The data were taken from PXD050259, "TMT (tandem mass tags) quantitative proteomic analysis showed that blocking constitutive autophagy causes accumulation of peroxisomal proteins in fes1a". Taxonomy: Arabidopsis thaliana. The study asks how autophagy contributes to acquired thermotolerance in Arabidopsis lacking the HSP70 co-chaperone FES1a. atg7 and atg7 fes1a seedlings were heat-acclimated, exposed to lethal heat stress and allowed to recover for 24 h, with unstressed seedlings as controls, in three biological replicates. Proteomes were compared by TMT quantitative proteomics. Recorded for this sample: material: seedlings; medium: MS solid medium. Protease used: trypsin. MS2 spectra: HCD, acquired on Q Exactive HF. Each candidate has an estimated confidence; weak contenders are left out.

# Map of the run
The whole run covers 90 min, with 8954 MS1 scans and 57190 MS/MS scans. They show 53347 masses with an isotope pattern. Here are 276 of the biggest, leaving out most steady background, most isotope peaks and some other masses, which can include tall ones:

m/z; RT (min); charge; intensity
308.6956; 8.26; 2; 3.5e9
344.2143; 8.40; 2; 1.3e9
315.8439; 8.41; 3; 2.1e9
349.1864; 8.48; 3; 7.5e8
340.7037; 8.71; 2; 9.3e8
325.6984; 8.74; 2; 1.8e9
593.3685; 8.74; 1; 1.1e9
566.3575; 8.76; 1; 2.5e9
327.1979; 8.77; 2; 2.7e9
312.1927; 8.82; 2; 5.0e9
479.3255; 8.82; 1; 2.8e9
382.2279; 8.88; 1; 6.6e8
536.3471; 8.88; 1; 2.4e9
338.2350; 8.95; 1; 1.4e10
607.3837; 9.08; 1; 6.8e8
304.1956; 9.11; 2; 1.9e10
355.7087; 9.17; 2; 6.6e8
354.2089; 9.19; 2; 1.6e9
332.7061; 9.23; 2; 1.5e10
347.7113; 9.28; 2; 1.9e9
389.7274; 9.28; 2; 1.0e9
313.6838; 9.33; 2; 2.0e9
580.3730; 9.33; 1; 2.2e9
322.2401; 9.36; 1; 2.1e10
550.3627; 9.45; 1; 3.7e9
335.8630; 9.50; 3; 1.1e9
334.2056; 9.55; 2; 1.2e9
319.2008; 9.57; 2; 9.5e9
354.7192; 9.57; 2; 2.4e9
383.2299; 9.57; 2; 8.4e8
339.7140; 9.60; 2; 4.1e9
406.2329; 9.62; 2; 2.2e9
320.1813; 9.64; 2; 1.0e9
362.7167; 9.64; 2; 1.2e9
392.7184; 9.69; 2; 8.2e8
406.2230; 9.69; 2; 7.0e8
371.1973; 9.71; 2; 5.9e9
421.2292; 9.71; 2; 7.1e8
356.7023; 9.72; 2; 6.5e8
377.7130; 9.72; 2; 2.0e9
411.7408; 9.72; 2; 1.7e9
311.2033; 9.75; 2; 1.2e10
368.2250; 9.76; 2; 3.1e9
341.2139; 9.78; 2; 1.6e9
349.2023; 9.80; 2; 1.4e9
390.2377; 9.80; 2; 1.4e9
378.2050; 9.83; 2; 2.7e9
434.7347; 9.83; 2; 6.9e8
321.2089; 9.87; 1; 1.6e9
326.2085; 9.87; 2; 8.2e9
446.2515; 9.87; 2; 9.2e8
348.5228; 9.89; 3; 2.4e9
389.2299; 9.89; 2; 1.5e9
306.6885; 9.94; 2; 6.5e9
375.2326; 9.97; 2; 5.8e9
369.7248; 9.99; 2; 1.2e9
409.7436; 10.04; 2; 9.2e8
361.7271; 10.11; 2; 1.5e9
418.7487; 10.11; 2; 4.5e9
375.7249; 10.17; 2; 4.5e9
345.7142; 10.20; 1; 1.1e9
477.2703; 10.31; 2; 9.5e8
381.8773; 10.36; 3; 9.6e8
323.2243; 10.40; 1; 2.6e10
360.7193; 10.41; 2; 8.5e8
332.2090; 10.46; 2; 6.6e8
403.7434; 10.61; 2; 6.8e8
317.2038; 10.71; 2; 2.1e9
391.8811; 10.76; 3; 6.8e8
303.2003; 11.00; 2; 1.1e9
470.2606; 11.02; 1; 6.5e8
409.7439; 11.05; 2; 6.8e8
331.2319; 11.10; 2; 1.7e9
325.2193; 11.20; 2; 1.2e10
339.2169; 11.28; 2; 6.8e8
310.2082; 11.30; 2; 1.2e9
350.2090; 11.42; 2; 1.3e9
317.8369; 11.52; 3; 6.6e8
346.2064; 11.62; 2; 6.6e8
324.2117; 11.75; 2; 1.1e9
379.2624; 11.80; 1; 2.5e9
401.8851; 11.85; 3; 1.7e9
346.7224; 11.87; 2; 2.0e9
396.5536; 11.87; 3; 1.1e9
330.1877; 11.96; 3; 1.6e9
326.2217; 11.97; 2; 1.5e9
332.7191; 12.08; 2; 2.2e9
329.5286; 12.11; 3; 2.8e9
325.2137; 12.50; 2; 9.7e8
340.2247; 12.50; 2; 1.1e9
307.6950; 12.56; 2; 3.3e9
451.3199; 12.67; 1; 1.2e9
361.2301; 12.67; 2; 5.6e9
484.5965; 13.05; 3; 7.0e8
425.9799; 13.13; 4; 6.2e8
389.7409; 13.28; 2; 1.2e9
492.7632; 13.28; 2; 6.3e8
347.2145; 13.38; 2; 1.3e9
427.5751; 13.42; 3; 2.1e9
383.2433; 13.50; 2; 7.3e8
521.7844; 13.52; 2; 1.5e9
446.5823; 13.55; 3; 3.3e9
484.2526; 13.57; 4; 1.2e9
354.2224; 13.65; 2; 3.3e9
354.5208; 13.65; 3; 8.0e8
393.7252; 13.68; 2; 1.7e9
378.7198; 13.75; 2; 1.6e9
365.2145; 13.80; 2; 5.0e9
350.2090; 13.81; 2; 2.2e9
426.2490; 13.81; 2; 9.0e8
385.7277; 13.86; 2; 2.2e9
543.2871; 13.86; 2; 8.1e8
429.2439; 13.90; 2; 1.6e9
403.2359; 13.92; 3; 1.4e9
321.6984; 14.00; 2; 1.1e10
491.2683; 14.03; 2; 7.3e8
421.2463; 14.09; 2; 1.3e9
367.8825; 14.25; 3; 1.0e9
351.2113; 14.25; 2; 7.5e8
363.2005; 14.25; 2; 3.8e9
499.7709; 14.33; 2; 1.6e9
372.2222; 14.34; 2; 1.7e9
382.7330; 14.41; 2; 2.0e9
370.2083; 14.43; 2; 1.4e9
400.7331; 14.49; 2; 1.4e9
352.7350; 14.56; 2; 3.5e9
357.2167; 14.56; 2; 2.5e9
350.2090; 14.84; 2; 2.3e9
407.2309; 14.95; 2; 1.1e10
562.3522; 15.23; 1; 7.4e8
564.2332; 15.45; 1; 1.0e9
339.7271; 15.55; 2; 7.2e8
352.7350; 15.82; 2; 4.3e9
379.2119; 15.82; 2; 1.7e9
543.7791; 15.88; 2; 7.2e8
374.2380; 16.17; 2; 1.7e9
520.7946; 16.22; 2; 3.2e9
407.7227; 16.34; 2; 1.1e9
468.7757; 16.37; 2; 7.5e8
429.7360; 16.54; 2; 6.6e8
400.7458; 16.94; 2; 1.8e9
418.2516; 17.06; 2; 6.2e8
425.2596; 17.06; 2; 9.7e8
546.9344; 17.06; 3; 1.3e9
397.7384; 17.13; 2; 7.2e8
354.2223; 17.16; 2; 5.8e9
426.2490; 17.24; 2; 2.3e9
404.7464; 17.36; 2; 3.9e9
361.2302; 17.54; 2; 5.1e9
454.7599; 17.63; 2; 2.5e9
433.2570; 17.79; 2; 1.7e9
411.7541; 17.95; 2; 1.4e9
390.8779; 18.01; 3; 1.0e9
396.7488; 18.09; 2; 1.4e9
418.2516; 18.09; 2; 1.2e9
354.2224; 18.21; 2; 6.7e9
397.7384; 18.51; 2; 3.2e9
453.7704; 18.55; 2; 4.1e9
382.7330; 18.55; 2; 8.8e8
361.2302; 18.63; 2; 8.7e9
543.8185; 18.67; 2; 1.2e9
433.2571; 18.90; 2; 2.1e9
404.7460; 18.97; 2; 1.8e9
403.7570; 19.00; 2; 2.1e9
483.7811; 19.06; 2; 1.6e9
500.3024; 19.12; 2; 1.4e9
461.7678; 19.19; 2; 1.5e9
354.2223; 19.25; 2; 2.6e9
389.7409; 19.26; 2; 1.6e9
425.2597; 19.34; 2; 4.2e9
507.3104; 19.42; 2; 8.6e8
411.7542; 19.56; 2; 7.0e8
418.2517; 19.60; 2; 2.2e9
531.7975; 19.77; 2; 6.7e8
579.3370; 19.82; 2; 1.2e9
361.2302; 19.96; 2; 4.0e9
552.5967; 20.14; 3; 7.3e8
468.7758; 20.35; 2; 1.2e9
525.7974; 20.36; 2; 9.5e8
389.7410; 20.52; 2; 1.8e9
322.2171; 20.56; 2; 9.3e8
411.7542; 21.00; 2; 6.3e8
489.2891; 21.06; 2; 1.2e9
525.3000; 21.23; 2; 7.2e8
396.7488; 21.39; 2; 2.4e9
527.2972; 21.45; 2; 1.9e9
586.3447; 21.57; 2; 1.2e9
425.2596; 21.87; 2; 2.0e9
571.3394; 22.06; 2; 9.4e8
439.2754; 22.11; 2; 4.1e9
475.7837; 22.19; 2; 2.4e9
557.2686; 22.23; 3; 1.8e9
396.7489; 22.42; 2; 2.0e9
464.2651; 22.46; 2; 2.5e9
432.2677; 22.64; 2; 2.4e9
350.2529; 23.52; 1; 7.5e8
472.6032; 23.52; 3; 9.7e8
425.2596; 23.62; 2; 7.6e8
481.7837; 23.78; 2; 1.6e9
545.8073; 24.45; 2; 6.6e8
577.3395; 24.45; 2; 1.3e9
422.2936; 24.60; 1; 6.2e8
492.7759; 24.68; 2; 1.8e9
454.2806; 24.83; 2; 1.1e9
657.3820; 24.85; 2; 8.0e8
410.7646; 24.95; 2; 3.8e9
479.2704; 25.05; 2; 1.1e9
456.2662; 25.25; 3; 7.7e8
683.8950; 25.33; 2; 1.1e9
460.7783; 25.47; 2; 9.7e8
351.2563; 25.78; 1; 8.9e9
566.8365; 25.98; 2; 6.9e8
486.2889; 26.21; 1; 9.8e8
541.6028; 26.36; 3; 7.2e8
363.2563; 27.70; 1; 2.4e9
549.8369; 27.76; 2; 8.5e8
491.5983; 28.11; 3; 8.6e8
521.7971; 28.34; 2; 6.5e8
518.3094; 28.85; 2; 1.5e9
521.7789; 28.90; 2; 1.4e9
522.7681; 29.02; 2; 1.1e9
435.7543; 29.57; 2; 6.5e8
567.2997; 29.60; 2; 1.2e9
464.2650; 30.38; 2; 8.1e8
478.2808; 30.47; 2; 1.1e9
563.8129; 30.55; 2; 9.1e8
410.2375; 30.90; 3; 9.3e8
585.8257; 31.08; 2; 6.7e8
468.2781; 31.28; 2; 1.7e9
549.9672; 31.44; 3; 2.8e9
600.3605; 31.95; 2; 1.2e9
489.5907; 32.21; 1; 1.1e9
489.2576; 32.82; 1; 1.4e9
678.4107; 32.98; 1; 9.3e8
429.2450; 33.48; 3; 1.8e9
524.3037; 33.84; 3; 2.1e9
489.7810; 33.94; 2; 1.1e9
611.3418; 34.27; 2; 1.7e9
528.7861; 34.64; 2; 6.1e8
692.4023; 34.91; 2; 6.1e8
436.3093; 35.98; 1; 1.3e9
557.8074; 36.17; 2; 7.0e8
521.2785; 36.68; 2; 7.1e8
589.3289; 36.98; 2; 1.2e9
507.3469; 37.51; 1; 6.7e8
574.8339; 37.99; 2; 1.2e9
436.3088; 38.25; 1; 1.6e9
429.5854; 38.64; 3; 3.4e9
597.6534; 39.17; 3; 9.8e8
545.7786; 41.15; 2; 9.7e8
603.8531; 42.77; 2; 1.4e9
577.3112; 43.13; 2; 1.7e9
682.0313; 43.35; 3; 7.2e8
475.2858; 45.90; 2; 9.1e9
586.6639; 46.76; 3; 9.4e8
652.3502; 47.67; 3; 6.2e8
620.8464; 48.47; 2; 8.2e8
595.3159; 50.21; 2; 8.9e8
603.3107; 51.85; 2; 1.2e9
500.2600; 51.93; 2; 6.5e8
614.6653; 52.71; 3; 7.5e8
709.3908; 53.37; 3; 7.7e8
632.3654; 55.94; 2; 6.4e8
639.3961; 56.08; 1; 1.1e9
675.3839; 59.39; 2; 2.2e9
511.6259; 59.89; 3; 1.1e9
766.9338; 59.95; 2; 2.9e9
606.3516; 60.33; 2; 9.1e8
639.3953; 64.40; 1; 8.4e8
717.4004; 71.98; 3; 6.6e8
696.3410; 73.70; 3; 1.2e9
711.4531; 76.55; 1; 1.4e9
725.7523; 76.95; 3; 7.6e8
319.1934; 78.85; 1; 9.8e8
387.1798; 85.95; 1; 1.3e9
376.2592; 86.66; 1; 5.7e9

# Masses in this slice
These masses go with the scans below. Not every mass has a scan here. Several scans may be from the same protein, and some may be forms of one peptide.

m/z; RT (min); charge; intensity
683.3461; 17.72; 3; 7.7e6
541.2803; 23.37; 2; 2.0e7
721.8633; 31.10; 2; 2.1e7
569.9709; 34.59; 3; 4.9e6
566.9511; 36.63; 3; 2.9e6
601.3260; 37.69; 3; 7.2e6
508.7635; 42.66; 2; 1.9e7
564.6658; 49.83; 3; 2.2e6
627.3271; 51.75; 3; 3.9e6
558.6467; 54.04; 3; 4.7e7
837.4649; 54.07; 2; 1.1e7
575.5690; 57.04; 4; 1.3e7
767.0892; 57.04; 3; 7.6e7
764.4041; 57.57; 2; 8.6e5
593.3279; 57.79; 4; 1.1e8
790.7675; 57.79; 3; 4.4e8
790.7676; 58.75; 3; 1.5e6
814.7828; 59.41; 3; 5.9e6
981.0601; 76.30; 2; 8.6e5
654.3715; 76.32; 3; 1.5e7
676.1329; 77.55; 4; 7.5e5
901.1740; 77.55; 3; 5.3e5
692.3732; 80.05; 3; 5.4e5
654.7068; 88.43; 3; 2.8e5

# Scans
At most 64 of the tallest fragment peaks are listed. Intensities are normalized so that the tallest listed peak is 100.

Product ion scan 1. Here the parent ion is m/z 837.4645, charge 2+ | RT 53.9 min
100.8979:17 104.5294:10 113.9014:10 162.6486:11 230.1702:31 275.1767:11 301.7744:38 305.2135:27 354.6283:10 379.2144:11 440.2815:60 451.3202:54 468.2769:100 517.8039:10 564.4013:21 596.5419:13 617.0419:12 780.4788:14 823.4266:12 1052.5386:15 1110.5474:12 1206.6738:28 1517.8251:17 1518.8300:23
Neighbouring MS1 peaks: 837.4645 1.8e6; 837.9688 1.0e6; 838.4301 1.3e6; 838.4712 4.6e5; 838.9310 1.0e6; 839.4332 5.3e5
Proposed peptides:
1. (tmtpro)-YPEEASELK(tmtpro)	98%
Peak identities: b1 (468.2769), a1 (440.2815), y1 (451.3202), y8 (1206.6738), intact tag (305.2135), y2 (564.4013), y4 (780.4788), b7 (1110.5474), b4 (823.4266)

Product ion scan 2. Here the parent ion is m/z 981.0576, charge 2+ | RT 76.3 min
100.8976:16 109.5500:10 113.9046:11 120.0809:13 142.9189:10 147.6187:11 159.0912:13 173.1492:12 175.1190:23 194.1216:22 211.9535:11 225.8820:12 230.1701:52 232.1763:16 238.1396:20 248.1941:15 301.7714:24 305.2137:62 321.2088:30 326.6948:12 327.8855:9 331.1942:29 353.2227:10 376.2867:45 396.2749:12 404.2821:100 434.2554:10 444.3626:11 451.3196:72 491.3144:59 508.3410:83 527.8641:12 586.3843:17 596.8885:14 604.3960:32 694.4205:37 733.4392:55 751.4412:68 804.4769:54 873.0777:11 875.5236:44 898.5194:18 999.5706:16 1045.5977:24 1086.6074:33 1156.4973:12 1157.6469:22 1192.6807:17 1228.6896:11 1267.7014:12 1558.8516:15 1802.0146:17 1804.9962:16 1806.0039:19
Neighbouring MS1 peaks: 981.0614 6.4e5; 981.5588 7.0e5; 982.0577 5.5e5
Proposed peptides:
1. (tmtpro)-VSIEAASTFGWGK(tmtpro)	99%
Peak identities: b1 (404.2821), y2 (508.3410), y1 (451.3196), y4 (751.4412), intact tag (305.2137), b2 (491.3144), b4 (733.4392), b5 (804.4769), a1 (376.2867), b6 (875.5236), y3 (694.4205), b3 (604.3960), b8-H2O (1045.5977), y5 (898.5194), b3-H2O (586.3843), y6 (999.5706), immonium F (120.0809), immonium W (159.0912), b10 (1267.7014)

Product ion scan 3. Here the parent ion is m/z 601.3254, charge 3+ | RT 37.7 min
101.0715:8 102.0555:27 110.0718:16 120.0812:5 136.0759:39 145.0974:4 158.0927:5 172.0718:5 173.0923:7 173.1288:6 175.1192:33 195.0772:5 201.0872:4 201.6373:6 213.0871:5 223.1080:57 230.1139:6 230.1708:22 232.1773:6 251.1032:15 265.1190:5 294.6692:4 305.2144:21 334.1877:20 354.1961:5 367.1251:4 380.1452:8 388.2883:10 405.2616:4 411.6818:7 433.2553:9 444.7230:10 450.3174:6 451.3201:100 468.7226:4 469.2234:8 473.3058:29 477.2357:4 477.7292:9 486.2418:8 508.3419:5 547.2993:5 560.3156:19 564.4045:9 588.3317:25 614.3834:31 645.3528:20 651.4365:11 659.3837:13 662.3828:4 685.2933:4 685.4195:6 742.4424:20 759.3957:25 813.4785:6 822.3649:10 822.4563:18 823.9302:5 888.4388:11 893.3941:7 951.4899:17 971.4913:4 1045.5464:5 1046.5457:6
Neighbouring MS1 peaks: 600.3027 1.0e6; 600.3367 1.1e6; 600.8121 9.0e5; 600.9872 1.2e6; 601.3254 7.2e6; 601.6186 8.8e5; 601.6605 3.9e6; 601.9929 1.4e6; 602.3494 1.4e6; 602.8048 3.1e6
Proposed peptides:
1. (tmtpro)-PADGNETAGAYK(tmtpro)	99%
Peak identities: y1 (451.3201), immonium Y (136.0759), y2 (614.3834), b2 (473.3058), immonium E (102.0555), b3 (588.3317), b5 (759.3957), intact tag (305.2144), y4 (742.4424), b4 (645.3528), b6 (888.4388), y5 (813.4785), TAG internal (230.1139), y3 (685.4195)

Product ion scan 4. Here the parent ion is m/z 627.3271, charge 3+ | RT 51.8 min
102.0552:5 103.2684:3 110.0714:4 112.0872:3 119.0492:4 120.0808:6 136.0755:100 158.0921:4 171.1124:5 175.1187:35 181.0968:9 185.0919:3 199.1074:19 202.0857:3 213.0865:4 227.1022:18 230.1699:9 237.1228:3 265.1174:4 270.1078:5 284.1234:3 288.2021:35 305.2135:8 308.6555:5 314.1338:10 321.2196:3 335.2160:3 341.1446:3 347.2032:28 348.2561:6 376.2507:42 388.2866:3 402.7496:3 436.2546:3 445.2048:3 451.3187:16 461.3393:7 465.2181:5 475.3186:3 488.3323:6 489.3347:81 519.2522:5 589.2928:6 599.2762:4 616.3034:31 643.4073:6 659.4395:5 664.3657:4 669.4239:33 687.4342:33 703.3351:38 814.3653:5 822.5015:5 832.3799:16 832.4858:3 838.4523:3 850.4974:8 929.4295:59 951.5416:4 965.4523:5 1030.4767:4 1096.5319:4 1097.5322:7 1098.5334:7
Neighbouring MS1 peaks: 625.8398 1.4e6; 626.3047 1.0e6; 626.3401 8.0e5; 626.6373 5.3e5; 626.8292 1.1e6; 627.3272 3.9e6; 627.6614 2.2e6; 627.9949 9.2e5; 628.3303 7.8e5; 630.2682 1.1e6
Proposed peptides:
1. (tmtpro)-ALPTYTPESPGDATR	99%
Peak identities: immonium Y (136.0755), b2 (489.3347), y9 (929.4295), b1 (376.2507), y7 (703.3351), y1 (175.1187), b4 (687.4342), b4-H2O (669.4239), y6 (616.3034), y3 (347.2032), PT internal (199.1074), PE internal (227.1022), y8 (832.3799), PES internal (314.1338), PT-H2O internal (181.0968), intact tag (305.2135), b5 (850.4974), a2 (461.3393), a1 (348.2561), a5 (822.5015), PGD internal (270.1078), a4 (659.4395), y9++ (465.2181), y6++ (308.6555), immonium E (102.0552), y8-H2O (814.3653), PT-CO internal (171.1124), y5 (519.2522), y6-NH3 (599.2762), y1-NH3 (158.0921), y10 (1030.4767), TY internal (265.1174), b6 (951.5416), PGDA internal (341.1446), TY-CO internal (237.1228), y4-NH3 (445.2048), immonium R-NH3 (112.0872), SP internal (185.0919), b5-H2O (832.4858)

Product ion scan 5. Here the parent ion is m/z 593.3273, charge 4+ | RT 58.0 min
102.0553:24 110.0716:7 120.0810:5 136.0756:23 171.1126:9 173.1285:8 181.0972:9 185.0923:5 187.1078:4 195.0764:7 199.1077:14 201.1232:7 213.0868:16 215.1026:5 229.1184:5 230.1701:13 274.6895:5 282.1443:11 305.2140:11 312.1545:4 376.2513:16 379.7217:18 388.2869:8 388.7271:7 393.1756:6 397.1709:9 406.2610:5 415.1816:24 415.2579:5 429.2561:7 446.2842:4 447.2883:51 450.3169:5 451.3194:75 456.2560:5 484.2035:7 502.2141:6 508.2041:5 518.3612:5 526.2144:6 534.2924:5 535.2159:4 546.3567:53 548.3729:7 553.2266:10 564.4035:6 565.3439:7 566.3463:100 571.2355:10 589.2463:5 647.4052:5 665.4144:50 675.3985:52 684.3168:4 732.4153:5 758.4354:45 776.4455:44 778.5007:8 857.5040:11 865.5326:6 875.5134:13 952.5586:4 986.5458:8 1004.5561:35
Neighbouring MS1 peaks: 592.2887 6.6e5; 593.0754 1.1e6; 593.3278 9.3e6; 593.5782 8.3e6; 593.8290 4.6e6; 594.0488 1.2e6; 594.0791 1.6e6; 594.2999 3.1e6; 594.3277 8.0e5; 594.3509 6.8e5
Proposed peptides:
1. (tmtpro)-AAVETVEPTTDSSIVDK(tmtpro)	99%
Peak identities: y2 (566.3463), y1 (451.3194), b3 (546.3567), b4 (675.3985), b2 (447.2883), y3 (665.4144), b5-H2O (758.4354), b5 (776.4455), b7 (1004.5561), immonium E (102.0553), PTTD internal (415.1816), b1 (376.2513), PT internal (199.1077), b6 (875.5134), b6-H2O (857.5040), intact tag (305.2140), AV internal (171.1126), PT-H2O internal (181.0972), TV-CO internal (173.1285), b7-H2O (986.5458), y4 (778.5007), TV internal (201.1232), y5 (865.5326), PTTDS internal (502.2141), VE internal (229.1184), y7++ (534.2924), a3 (518.3612), VD internal (215.1026), PTTDSS internal (589.2463), y3-H2O (647.4052), VD-CO internal (187.1078), y6 (952.5586)

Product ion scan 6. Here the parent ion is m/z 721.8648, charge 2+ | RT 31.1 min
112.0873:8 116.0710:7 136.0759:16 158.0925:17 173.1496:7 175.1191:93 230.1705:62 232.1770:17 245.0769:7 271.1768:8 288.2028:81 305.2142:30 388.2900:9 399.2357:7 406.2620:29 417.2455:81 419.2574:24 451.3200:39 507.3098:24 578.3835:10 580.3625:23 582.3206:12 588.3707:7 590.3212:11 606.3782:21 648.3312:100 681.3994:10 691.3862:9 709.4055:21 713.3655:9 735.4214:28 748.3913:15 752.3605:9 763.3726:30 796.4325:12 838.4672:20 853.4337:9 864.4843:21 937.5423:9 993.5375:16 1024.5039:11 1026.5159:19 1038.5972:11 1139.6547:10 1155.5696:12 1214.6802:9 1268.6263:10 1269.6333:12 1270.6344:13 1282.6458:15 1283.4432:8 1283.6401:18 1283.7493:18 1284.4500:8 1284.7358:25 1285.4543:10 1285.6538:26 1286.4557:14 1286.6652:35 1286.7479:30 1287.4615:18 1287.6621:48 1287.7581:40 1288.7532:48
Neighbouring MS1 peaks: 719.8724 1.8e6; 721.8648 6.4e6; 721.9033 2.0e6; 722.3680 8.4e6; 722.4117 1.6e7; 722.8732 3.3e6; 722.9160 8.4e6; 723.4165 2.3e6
Proposed peptides:
1. (tmtpro)-NGNTGYDEIR	99%
Peak identities: y1 (175.1191), y3 (417.2455), y2 (288.2028), intact tag (305.2142), b1 (419.2574), y1-NH3 (158.0925), immonium Y (136.0759), b5 (748.3913), b3 (590.3212), y6 (752.3605), y2-NH3 (271.1768), immonium R-NH3 (112.0873), y3-H2O (399.2357)

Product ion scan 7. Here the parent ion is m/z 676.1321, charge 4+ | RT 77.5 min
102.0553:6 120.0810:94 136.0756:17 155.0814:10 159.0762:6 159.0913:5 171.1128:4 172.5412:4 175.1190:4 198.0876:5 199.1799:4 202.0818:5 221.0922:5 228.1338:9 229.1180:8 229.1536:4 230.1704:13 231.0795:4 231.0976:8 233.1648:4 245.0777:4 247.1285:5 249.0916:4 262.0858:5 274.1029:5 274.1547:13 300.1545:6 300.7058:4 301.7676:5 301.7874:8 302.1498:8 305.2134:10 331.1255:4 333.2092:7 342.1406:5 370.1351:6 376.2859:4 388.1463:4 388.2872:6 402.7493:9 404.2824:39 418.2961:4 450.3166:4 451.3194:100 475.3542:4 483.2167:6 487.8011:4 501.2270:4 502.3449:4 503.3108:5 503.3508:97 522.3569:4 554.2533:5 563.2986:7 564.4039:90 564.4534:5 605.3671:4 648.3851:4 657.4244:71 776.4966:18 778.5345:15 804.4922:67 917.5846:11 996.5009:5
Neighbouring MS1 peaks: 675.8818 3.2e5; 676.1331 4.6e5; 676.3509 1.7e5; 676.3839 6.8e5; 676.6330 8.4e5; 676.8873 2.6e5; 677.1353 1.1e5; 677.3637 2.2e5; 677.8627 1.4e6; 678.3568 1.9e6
Proposed peptides:
1. (tmtpro)-VVPGFLGGSADLASSNM(ox)TLLK(tmtpro)	90%
Peak identities: y1 (451.3194), b2 (503.3508), immonium F (120.0810), y2 (564.4039), b4 (657.4244), b5 (804.4922), b1 (404.2824), a5 (776.4966), y4 (778.5345), b6 (917.5846), intact tag (305.2134), PG internal (155.0814), LGG internal (228.1338), DL internal (229.1180), PGF internal (302.1498), ADL internal (300.1545), SA internal (159.0762), SAD internal (274.1029), NM(ox) internal (262.0858), SN internal (202.0818), LG internal (171.1128), a2 (475.3542), M(ox)T internal (249.0916), a1 (376.2859), GSAD internal (331.1255), M(ox)T-H2O internal (231.0795)

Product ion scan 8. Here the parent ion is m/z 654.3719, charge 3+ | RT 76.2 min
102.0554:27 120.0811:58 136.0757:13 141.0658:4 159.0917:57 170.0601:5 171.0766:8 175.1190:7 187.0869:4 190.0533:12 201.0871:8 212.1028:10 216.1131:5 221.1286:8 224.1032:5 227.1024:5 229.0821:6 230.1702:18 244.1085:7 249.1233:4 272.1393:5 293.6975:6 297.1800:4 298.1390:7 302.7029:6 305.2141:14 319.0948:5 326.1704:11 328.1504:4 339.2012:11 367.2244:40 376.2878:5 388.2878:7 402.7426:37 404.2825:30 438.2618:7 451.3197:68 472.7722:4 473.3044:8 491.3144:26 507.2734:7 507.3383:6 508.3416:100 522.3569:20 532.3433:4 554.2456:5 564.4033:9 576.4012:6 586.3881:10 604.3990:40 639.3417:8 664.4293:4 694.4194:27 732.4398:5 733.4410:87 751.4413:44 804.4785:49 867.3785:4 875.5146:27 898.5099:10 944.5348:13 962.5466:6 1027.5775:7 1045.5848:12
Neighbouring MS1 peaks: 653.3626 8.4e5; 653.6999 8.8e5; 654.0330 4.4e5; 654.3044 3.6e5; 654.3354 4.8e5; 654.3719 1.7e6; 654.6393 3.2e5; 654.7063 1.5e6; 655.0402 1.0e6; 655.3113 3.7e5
The same neutral mass as scan 2, in a different charge state and at about the same time. Shared peaks include scan 2's b4, b5, b6, y1, y2, y3, y4 and y5.
Proposed peptides:
1. (tmtpro)-VSIEAASTFGWGK(tmtpro)	99%
Peak identities: y2 (508.3416), b4 (733.4410), y1 (451.3197), immonium F (120.0811), immonium W (159.0917), b5 (804.4785), y4 (751.4413), b3 (604.3990), b1 (404.2825), y3 (694.4194), immonium E (102.0554), b6 (875.5146), b2 (491.3144), intact tag (305.2141), b7-H2O (944.5348), b8-H2O (1045.5848), y3-NH3++ (339.2012), b3-H2O (586.3881), y5 (898.5099), EA internal (201.0871), b2-H2O (473.3044), TF-CO internal (221.1286), GW internal (244.1085), a3 (576.4012), b7 (962.5466), a1 (376.2878), GW-CO internal (216.1131), TF internal (249.1233)

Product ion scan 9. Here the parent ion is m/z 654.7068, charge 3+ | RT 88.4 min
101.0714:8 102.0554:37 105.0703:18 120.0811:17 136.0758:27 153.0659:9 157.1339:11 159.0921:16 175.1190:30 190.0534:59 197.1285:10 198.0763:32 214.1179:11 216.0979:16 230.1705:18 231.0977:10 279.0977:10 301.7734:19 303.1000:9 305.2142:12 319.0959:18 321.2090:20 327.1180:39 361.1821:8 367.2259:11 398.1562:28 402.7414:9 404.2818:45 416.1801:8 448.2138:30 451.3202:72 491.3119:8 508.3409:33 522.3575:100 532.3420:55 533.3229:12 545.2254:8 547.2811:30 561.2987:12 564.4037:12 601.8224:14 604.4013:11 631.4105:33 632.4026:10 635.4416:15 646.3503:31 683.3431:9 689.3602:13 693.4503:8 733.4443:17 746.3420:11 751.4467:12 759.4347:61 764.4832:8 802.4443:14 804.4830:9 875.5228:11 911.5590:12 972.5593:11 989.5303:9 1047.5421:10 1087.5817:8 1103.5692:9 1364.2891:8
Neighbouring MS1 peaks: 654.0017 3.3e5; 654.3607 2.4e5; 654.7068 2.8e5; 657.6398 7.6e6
Proposed peptides:
1. (tmtpro)-VSIEAASTFGWGK(tmtpro) with an M+1 precursor	99%
Peak identities: y1 (451.3202), b1 (404.2818), immonium E (102.0554), y2 (508.3409), b4 (733.4443), immonium F (120.0811), immonium W (159.0921), y4 (751.4467), intact tag (305.2142), b6 (875.5228), b3 (604.4013), b5 (804.4830), b2 (491.3119)

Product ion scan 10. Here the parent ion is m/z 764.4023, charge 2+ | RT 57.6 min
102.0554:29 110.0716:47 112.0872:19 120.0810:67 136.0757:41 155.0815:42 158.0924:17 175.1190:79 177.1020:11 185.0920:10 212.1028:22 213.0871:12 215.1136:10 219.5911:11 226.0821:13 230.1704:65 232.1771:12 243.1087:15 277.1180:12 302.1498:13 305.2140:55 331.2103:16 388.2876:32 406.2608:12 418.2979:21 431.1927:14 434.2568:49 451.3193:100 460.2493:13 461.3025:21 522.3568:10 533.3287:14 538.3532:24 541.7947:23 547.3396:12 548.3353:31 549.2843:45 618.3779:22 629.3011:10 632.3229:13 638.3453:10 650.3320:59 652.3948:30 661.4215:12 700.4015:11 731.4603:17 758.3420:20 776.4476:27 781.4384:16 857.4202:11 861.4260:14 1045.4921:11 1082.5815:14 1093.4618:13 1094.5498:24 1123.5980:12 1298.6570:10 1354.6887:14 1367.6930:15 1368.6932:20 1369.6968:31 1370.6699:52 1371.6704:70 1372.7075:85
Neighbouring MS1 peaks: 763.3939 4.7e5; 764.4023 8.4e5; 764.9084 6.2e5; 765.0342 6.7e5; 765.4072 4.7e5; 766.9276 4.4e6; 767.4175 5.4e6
Proposed peptides:
1. (tmtpro)-EFGLSTEEVGR	99%
Peak identities: y1 (175.1190), immonium F (120.0810), intact tag (305.2140), b1 (434.2568), immonium E (102.0554), y10 (1094.5498), immonium R-NH3 (112.0872), y1-NH3 (158.0924), y3 (331.2103), y4 (460.2493), a1 (406.2608), b3 (638.3453), y2-NH3 (215.1136)

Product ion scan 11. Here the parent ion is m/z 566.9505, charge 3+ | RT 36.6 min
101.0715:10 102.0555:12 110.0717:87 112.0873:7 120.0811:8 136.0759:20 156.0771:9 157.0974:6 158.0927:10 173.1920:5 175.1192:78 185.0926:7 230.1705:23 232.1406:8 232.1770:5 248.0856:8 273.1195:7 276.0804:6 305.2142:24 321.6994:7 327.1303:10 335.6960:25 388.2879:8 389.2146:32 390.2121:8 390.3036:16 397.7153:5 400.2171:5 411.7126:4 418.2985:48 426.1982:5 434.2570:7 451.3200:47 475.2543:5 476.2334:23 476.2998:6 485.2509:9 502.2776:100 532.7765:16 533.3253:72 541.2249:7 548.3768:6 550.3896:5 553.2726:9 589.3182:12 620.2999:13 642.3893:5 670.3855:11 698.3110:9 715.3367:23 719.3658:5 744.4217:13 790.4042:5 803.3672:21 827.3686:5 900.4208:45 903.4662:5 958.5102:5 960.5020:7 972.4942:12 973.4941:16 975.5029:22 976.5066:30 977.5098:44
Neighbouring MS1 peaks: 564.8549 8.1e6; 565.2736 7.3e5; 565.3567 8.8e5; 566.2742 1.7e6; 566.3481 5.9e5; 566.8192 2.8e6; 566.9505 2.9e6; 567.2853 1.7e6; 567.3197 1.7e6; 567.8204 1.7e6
Proposed peptides:
1. (tmtpro)-LDHEPSYYSQR	90%
Peak identities: immonium H (110.0717), y1 (175.1192), b2 (533.3253), b1 (418.2985), y7 (900.4208), b3++ (335.6960), intact tag (305.2142), y6 (803.3672), immonium Y (136.0759), a1 (390.3036), immonium E (102.0555), b3 (670.3855), y1-NH3 (158.0927), immonium Q (101.0715), y4 (553.2726), y3 (390.2121), immonium R-NH3 (112.0873), PS internal (185.0926), PS-CO internal (157.0974), b4++ (400.2171), a3 (642.3893)

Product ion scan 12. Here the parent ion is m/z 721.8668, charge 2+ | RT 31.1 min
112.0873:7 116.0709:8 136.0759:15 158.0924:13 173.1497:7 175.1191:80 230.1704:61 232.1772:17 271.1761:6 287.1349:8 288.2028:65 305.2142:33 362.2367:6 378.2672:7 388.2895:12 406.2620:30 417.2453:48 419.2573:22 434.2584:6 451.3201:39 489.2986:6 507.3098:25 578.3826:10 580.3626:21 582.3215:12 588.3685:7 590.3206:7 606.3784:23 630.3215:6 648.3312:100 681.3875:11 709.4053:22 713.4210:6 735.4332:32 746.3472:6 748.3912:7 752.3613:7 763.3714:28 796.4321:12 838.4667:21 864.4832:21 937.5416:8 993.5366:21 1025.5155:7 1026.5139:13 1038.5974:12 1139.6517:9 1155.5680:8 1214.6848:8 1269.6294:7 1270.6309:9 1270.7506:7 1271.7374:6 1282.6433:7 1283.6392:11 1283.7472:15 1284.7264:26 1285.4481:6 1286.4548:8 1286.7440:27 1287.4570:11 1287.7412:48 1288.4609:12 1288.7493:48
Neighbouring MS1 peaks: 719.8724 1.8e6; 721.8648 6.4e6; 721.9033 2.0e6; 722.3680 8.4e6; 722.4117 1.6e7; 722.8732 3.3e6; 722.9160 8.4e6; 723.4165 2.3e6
The same precursor as scan 6 and at about the same time. Recurring here: that scan's b1, b3, b5, y1, y2, y3 and y6.
Proposed peptides:
1. (tmtpro)-NGNTGYDEIR	99%
Peak identities: y1 (175.1191), y2 (288.2028), y3 (417.2453), intact tag (305.2142), b1 (419.2573), immonium Y (136.0759), y1-NH3 (158.0924), b5 (748.3912), immonium R-NH3 (112.0873), b3 (590.3206), y6 (752.3613), y2-NH3 (271.1761)

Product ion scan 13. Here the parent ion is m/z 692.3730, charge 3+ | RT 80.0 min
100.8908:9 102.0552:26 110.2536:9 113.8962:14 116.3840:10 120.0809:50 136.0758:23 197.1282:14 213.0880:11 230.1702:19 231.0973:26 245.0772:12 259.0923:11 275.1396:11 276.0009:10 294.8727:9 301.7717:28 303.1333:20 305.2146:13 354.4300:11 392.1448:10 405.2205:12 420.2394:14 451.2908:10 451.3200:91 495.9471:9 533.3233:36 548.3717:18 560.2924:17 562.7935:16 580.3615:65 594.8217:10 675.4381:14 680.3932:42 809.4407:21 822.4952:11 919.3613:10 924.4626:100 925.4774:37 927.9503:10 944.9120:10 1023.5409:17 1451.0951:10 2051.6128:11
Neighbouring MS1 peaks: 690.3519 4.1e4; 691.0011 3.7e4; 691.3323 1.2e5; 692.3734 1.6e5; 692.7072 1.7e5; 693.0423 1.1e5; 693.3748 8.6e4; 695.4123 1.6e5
Proposed peptides:
1. (tmtpro)-DLFEDVTEELEK(tmtpro)	99%
Peak identities: b5 (924.4626), y1 (451.3200), y2 (580.3615), immonium F (120.0809), b3 (680.3932), b2 (533.3233), immonium E (102.0552), TE internal (231.0973), b4 (809.4407), b6 (1023.5409), y3-H2O (675.4381), b1 (420.2394), intact tag (305.2146), ED internal (245.0772), y4 (822.4952), EE internal (259.0923), TE-H2O internal (213.0880), FED internal (392.1448)

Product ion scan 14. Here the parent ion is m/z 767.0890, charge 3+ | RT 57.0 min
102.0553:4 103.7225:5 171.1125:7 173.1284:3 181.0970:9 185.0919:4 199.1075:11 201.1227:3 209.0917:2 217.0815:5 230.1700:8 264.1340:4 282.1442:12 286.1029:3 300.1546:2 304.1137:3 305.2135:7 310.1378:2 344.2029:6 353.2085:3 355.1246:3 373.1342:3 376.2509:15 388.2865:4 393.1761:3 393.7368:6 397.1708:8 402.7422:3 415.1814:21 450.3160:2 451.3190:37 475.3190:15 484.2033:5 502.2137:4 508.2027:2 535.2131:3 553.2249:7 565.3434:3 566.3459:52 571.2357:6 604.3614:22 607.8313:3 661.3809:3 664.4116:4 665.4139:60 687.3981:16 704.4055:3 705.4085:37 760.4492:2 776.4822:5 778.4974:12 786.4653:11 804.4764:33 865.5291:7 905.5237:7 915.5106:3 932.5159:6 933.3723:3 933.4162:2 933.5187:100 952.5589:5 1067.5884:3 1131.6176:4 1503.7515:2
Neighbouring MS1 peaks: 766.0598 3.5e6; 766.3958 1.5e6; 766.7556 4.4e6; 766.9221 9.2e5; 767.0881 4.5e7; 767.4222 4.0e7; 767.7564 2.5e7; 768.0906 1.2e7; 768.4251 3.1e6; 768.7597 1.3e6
Compared with scan 5, the neutral mass is about 71.03 Da lighter. Recurring here: that scan's b1, y1, y2, y3, y4, y5 and y6. Moved by the same mass: scan 5's b3 to 475.3190 (b2 here), b4 to 604.3614 (b3 here), b5 to 705.4085 (b4 here), b6 to 804.4764 (b5 here), b7 to 933.5187 (b6 here).
Proposed peptides:
1. (tmtpro)-AVETVEPTTDSSIVDK(tmtpro)	99%
Peak identities: b6 (933.5187), y3 (665.4139), y2 (566.3459), y1 (451.3190), b4 (705.4085), b5 (804.4764), b3 (604.3614), PTTD internal (415.1814), b4-H2O (687.3981), b2 (475.3190), b1 (376.2509), y4 (778.4974), PTT-H2O internal (282.1442), PT internal (199.1075), b5-H2O (786.4653), PT-H2O internal (181.0970), PT-CO internal (171.1125), y5 (865.5291), intact tag (305.2135), a6 (905.5237), TD internal (217.0815), y6 (952.5589), a5 (776.4822), PTTDS internal (502.2137), immonium E (102.0553), b8 (1131.6176), TV-CO internal (173.1284), y7 (1067.5884), TDS internal (304.1137), b6-H2O (915.5106), TV internal (201.1227), TDS-H2O internal (286.1029), PTT internal (300.1546), b12-H2O (1503.7515)

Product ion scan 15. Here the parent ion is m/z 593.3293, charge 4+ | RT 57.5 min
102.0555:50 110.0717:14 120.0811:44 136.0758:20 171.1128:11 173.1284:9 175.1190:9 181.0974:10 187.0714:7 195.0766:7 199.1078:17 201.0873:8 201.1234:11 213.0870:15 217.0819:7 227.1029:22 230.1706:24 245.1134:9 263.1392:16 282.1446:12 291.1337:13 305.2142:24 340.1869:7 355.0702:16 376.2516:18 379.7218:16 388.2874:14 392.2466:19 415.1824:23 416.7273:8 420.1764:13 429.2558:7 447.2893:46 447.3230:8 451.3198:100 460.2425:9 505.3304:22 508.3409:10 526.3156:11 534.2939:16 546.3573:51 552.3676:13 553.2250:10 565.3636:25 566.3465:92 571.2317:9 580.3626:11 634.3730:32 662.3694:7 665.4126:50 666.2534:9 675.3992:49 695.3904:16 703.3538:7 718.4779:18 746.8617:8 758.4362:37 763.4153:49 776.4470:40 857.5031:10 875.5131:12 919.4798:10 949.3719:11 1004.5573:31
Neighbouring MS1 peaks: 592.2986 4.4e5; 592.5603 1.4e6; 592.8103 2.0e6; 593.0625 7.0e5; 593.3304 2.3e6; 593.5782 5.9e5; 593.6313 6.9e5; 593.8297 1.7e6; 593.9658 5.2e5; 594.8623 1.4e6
Same precursor as scan 5. Recurring here: scan 5's b4, b5, b6, b7, y1, y2, y3 and y7++.
Proposed peptides:
1. (tmtpro)-AAVETVEPTTDSSIVDK(tmtpro)	99%
Peak identities: y1 (451.3198), y2 (566.3465), b3 (546.3573), immonium E (102.0555), y3 (665.4126), b4 (675.3992), b2 (447.2893), b5 (776.4470), b5-H2O (758.4362), b7 (1004.5573), intact tag (305.2142), PTTD internal (415.1824), EP internal (227.1029), b1 (376.2516), PT internal (199.1078), y7++ (534.2939), b6 (875.5131), AV internal (171.1128), TV internal (201.1234), b6-H2O (857.5031), PT-H2O internal (181.0974), TV-CO internal (173.1284), TD internal (217.0819)

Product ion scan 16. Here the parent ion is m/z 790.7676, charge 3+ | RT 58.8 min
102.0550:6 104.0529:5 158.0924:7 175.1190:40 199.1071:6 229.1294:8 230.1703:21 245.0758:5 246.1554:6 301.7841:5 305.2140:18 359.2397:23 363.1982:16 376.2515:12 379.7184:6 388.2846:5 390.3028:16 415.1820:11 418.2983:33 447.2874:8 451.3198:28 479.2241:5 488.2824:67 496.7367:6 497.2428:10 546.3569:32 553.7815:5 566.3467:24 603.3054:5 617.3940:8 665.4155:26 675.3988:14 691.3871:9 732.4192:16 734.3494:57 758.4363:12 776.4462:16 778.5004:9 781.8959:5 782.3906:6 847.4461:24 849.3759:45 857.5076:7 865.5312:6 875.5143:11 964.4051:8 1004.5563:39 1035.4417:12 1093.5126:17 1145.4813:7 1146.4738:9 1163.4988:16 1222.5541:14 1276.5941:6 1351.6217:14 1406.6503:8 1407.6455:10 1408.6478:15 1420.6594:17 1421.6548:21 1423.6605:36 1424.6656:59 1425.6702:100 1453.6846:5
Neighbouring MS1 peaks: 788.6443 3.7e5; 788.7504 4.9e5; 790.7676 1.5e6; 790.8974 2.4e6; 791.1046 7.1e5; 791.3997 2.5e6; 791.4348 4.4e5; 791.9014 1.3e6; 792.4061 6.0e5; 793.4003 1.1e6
The same neutral mass as scan 5, in a different charge state. Shared peaks include scan 5's b5, b6, b7, y1, y2, y3, y4 and y5.
Proposed peptides:
1. (tmtpro)-AAVETVEPTTDSSIVDK(tmtpro)	99%
Peak identities: b7 (1004.5563), b3 (546.3569), y1 (451.3198), y3 (665.4155), y2 (566.3467), intact tag (305.2140), b5 (776.4462), b4 (675.3988), b5-H2O (758.4363), b1 (376.2515), b6 (875.5143), PTTD internal (415.1820), y4 (778.5004), b2 (447.2874), b6-H2O (857.5076), immonium E (102.0550), y5 (865.5312)

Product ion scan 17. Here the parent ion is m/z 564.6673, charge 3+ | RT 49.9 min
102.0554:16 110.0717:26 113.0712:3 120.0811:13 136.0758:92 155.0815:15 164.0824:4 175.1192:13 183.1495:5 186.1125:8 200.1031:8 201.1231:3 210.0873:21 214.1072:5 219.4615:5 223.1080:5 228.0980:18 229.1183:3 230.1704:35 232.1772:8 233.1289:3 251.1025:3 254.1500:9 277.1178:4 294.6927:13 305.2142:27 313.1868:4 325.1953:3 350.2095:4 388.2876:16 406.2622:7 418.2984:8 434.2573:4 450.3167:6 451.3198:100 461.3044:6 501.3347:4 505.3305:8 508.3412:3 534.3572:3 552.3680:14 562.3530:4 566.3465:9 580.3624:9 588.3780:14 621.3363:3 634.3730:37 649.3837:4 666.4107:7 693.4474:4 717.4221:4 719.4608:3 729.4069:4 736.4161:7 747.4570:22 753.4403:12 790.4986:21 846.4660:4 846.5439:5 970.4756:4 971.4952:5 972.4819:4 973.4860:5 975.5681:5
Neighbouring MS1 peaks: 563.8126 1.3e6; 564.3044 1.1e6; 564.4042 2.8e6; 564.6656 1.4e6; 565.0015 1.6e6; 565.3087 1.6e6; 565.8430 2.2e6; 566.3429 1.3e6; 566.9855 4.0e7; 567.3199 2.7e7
Proposed peptides:
1. (tmtpro)-TVELVEEHK(tmtpro)	99%
Peak identities: y1 (451.3198), b3 (634.3730), intact tag (305.2142), immonium H (110.0717), b4 (747.4570), immonium E (102.0554), y2 (588.3780), y2++ (294.6927), b2 (505.3305), b1 (406.2622), b6 (975.5681), y3 (717.4221), y3-H2O++ (350.2095), y4 (846.4660), a4 (719.4608), b8++ (621.3363)

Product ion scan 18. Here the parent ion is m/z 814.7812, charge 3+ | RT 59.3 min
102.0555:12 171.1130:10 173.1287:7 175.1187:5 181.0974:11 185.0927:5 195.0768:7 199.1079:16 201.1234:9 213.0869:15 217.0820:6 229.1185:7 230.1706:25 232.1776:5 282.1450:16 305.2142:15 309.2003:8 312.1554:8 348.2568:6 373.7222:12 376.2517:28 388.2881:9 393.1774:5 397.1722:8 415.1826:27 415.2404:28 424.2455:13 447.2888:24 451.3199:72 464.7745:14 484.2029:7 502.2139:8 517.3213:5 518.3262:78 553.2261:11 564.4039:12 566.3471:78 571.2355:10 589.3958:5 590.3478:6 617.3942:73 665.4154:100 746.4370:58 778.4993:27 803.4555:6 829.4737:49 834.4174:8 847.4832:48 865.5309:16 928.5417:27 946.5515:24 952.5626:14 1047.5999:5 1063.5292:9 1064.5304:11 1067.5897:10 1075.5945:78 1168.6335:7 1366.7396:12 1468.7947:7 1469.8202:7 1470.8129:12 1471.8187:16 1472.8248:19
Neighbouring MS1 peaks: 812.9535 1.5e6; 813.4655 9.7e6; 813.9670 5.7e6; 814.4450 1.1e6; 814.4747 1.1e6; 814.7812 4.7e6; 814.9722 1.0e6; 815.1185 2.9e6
Proposed peptides:
1. (tmtpro)-AAAVETVEPTTDSSIVDK(tmtpro) with an M+1 precursor	99%
Peak identities: y3 (665.4154), y2 (566.3471), b3 (518.3262), b8 (1075.5945), b4 (617.3942), y1 (451.3199), b5 (746.4370), b6-H2O (829.4737), b6 (847.4832), b1 (376.2517), y4 (778.4993), PTTD internal (415.1826), b7-H2O (928.5417), b2 (447.2888), b7 (946.5515), PT internal (199.1079), y5 (865.5309), intact tag (305.2142), y6 (952.5626), immonium E (102.0555), y10 (1366.7396), PT-H2O internal (181.0974), AV internal (171.1130), y7 (1067.5897), TV internal (201.1234), PTTDS internal (502.2139), VE internal (229.1185), TV-CO internal (173.1287), y8 (1168.6335), TD internal (217.0820), a1 (348.2568), a4 (589.3958), a8 (1047.5999)

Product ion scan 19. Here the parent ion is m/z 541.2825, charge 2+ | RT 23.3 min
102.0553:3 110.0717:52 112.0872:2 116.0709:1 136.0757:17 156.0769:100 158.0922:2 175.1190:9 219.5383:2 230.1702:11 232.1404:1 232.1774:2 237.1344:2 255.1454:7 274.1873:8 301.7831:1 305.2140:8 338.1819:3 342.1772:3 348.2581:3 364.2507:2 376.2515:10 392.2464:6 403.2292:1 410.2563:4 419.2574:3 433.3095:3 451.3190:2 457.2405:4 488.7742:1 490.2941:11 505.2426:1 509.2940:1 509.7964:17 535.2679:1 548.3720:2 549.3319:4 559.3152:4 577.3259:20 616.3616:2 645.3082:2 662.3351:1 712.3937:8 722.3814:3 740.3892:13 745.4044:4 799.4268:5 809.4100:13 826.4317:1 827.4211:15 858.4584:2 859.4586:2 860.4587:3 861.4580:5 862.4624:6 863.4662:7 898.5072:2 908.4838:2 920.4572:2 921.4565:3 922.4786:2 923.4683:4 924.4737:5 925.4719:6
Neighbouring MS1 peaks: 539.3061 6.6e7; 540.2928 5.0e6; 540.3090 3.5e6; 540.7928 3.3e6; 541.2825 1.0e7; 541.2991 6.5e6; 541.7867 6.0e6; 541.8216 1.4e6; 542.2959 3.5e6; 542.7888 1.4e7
Proposed peptides:
1. (tmtpro)-ANSYSVH	99%
Peak identities: y1 (156.0769), immonium H (110.0717), b3 (577.3259), immonium Y (136.0757), b5 (827.4211), b4 (740.3892), b5-H2O (809.4100), b2 (490.2941), b1 (376.2515), a4 (712.3937), intact tag (305.2140), y2 (255.1454), a5 (799.4268), a3 (549.3319), b3-H2O (559.3152), b4-H2O (722.3814), y3 (342.1772), a1 (348.2581), y2-H2O (237.1344), b6-H2O (908.4838), y4 (505.2426)

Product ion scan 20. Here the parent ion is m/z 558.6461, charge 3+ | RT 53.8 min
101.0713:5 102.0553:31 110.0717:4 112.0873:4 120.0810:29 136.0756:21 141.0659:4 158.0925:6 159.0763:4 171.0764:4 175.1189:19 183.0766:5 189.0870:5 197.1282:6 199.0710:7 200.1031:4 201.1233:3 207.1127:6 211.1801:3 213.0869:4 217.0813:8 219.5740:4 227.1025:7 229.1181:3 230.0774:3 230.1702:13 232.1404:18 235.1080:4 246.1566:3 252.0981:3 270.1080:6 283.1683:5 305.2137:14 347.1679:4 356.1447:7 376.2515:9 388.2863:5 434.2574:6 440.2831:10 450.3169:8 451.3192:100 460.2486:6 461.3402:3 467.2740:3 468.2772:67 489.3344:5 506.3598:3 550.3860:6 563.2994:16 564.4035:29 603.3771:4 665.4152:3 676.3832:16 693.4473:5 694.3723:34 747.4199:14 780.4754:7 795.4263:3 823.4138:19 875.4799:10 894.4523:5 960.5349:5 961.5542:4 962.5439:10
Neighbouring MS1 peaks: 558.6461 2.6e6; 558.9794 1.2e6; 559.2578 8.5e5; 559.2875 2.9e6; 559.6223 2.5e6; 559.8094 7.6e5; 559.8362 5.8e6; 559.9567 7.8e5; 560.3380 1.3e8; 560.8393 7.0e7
The same neutral mass as scan 1, in a different charge state and at about the same time. Recurring here: that scan's b1, b4, y1, y2 and y4.
Proposed peptides:
1. (tmtpro)-YPEEASELK(tmtpro)	99%
Peak identities: y1 (451.3192), b1 (468.2772), b3 (694.3723), immonium E (102.0553), y2 (564.4035), immonium Y (136.0756), b4 (823.4138), intact tag (305.2137), a1 (440.2831), y6-H2O (962.5439), SE internal (217.0813), PEE internal (356.1447), y4 (780.4754), PE internal (227.1025), SE-H2O internal (199.0710), b5 (894.4523), y3 (693.4473), SE-CO internal (189.0870), AS internal (159.0763), AS-H2O internal (141.0659)

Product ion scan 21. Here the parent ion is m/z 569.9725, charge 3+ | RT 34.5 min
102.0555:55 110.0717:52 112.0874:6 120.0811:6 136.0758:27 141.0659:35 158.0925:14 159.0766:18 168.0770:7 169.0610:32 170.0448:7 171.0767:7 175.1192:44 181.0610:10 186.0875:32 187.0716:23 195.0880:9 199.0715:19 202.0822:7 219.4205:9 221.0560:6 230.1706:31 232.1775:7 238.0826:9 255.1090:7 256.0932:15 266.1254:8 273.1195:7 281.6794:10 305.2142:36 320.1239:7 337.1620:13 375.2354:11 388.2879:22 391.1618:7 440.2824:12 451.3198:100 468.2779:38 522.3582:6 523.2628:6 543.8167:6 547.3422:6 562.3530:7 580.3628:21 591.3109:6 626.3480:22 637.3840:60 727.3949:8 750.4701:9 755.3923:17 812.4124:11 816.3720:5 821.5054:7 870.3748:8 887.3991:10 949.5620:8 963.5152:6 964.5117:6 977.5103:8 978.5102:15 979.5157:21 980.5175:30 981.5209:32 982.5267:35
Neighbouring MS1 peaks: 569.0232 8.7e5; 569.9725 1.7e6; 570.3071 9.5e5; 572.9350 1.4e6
Proposed peptides:
1. ANSYSVHGAALGEK(tmtpro)	99%
Peak identities: y1 (451.3198), y3 (637.3840), immonium E (102.0555), immonium H (110.0717), intact tag (305.2142), b2 (186.0875), b2-NH3 (169.0610), immonium Y (136.0758), y2 (580.3628), b3-NH3 (256.0932), a2 (158.0925), HGAA internal (337.1620), y2-H2O++ (281.6794), b9 (887.3991), y4 (750.4701), HGA internal (266.1254), b9-NH3 (870.3748), y7 (949.5620), y5 (821.5054), b3 (273.1195), b3-H2O (255.1090), y2-H2O (562.3530), b2-H2O (168.0770), y8++ (543.8167)

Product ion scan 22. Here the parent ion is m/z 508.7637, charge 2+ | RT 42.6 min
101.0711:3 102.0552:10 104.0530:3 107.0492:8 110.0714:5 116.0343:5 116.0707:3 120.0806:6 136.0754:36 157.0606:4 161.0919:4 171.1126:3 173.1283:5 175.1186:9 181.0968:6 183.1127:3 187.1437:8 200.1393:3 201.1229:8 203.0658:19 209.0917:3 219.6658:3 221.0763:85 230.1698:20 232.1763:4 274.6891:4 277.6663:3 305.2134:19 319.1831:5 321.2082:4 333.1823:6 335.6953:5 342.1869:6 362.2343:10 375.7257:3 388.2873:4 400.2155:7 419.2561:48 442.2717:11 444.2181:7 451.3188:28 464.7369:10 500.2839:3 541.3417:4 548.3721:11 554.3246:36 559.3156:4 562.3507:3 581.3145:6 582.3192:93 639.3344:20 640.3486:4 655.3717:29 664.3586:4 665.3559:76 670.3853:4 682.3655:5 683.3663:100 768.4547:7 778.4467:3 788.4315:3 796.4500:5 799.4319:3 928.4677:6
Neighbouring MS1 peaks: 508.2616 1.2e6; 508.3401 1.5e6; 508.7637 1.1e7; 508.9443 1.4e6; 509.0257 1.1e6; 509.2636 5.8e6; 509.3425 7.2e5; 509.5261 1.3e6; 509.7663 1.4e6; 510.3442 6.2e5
Proposed peptides:
1. (tmtpro)-GGYTISD	90%
Peak identities: b4 (683.3663), b3 (582.3192), y2 (221.0763), b4-H2O (665.3559), b2 (419.2561), immonium Y (136.0754), a3 (554.3246), a4 (655.3717), y2-H2O (203.0658), intact tag (305.2134), b1 (362.2343), IS internal (201.1229), a5 (768.4547), b5 (796.4500), IS-CO internal (173.1283), y1-H2O (116.0343), b5-H2O (778.4467), IS-H2O internal (183.1127)

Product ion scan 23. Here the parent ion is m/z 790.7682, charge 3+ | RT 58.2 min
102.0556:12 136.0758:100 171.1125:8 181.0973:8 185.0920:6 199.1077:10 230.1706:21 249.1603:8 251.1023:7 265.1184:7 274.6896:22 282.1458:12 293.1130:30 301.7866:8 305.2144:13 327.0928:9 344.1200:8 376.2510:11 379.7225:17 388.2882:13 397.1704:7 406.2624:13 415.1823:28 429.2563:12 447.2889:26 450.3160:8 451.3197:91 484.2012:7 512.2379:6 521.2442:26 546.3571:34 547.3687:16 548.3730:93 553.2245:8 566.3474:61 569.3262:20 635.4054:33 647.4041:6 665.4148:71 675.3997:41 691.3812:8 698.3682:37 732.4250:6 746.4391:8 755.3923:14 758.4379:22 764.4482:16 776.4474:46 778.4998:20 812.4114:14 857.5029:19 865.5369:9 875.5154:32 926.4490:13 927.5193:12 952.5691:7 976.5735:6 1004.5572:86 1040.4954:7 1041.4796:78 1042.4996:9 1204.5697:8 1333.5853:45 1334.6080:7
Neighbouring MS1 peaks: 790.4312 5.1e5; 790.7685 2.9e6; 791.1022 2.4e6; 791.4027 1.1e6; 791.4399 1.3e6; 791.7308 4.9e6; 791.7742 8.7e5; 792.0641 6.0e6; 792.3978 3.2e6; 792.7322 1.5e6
Same precursor as scan 16. The peaks in common include scan 16's b5, b6, b7, y1, y2, y3, y4 and y5.
Proposed peptides:
1. (tmtpro)-AAVETVEPTTDSSIVDK(tmtpro)	99%
Peak identities: y1 (451.3197), b7 (1004.5572), y3 (665.4148), y2 (566.3474), b5 (776.4474), b4 (675.3997), b3 (546.3571), b6 (875.5154), PTTD internal (415.1823), b2 (447.2889), b5-H2O (758.4379), y4 (778.4998), b6-H2O (857.5029), intact tag (305.2144), immonium E (102.0556), b1 (376.2510), y5 (865.5369), y6 (952.5691), y3-H2O (647.4041)

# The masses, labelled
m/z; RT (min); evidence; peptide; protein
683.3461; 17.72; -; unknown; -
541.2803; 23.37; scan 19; (tmtpro)-ANSYSVH; TKL-1 (or a close relative)
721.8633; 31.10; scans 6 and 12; (tmtpro)-NGNTGYDEIR; TKL-1
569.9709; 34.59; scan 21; ANSYSVHGAALGEK(tmtpro); TKL-1 (or a close relative)
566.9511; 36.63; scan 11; (tmtpro)-LDHEPSYYSQR; FTSH3 (or a close relative)
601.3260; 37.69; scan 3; (tmtpro)-PADGNETAGAYK(tmtpro); TKL-1 (or a close relative)
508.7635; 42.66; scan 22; (tmtpro)-GGYTISD; TKL-1 (or a close relative)
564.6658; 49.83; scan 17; (tmtpro)-TVELVEEHK(tmtpro); FTSH3
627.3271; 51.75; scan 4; (tmtpro)-ALPTYTPESPGDATR; TKL-1
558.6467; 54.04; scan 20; (tmtpro)-YPEEASELK(tmtpro); TKL-1
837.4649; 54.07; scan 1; (tmtpro)-YPEEASELK(tmtpro); TKL-1
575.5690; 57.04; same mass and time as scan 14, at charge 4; (tmtpro)-AVETVEPTTDSSIVDK(tmtpro); TKL-1
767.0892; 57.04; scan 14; (tmtpro)-AVETVEPTTDSSIVDK(tmtpro); TKL-1
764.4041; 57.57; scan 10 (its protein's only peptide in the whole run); (tmtpro)-EFGLSTEEVGR; MTERF2 (rests on one peptide)
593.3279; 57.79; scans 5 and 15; (tmtpro)-AAVETVEPTTDSSIVDK(tmtpro); TKL-1
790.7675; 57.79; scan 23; (tmtpro)-AAVETVEPTTDSSIVDK(tmtpro); TKL-1
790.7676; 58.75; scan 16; (tmtpro)-AAVETVEPTTDSSIVDK(tmtpro); TKL-1
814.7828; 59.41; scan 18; (tmtpro)-AAAVETVEPTTDSSIVDK(tmtpro) with an M+1 precursor; TKL-1
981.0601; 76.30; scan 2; (tmtpro)-VSIEAASTFGWGK(tmtpro); TKL-1
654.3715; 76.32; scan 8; (tmtpro)-VSIEAASTFGWGK(tmtpro); TKL-1
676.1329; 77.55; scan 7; (tmtpro)-VVPGFLGGSADLASSNM(ox)TLLK(tmtpro); TKL-1
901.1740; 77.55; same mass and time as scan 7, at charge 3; (tmtpro)-VVPGFLGGSADLASSNM(ox)TLLK(tmtpro); TKL-1
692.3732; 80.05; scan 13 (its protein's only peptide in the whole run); (tmtpro)-DLFEDVTEELEK(tmtpro); PRP40A (rests on one peptide)
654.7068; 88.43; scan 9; (tmtpro)-VSIEAASTFGWGK(tmtpro) with an M+1 precursor; TKL-1

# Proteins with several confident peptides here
- Scans 1, 2, 3, 4, 5, 6, 7, 8, 9, 12, 14, 15, 16, 18, 19, 20, 21, 22 and 23: 12 peptides of Transketolase-1, chloroplastic (TKL-1, Q8RWV0). These scans cover residues 66-83, 295-304, 334-347, 398-406, 420-434, 447-467, 571-582, 615-621 and 687-699 of its 741 residues. 4 of the peptides could also come from a close relative.
- Scans 11 and 17: 2 peptides of ATP-dependent zinc metalloprotease FTSH 3, mitochondrial (FTSH3, Q84WU8). These scans cover residues 510-520 and 724-732 of its 809 residues. 1 of the peptides could also come from a close relative.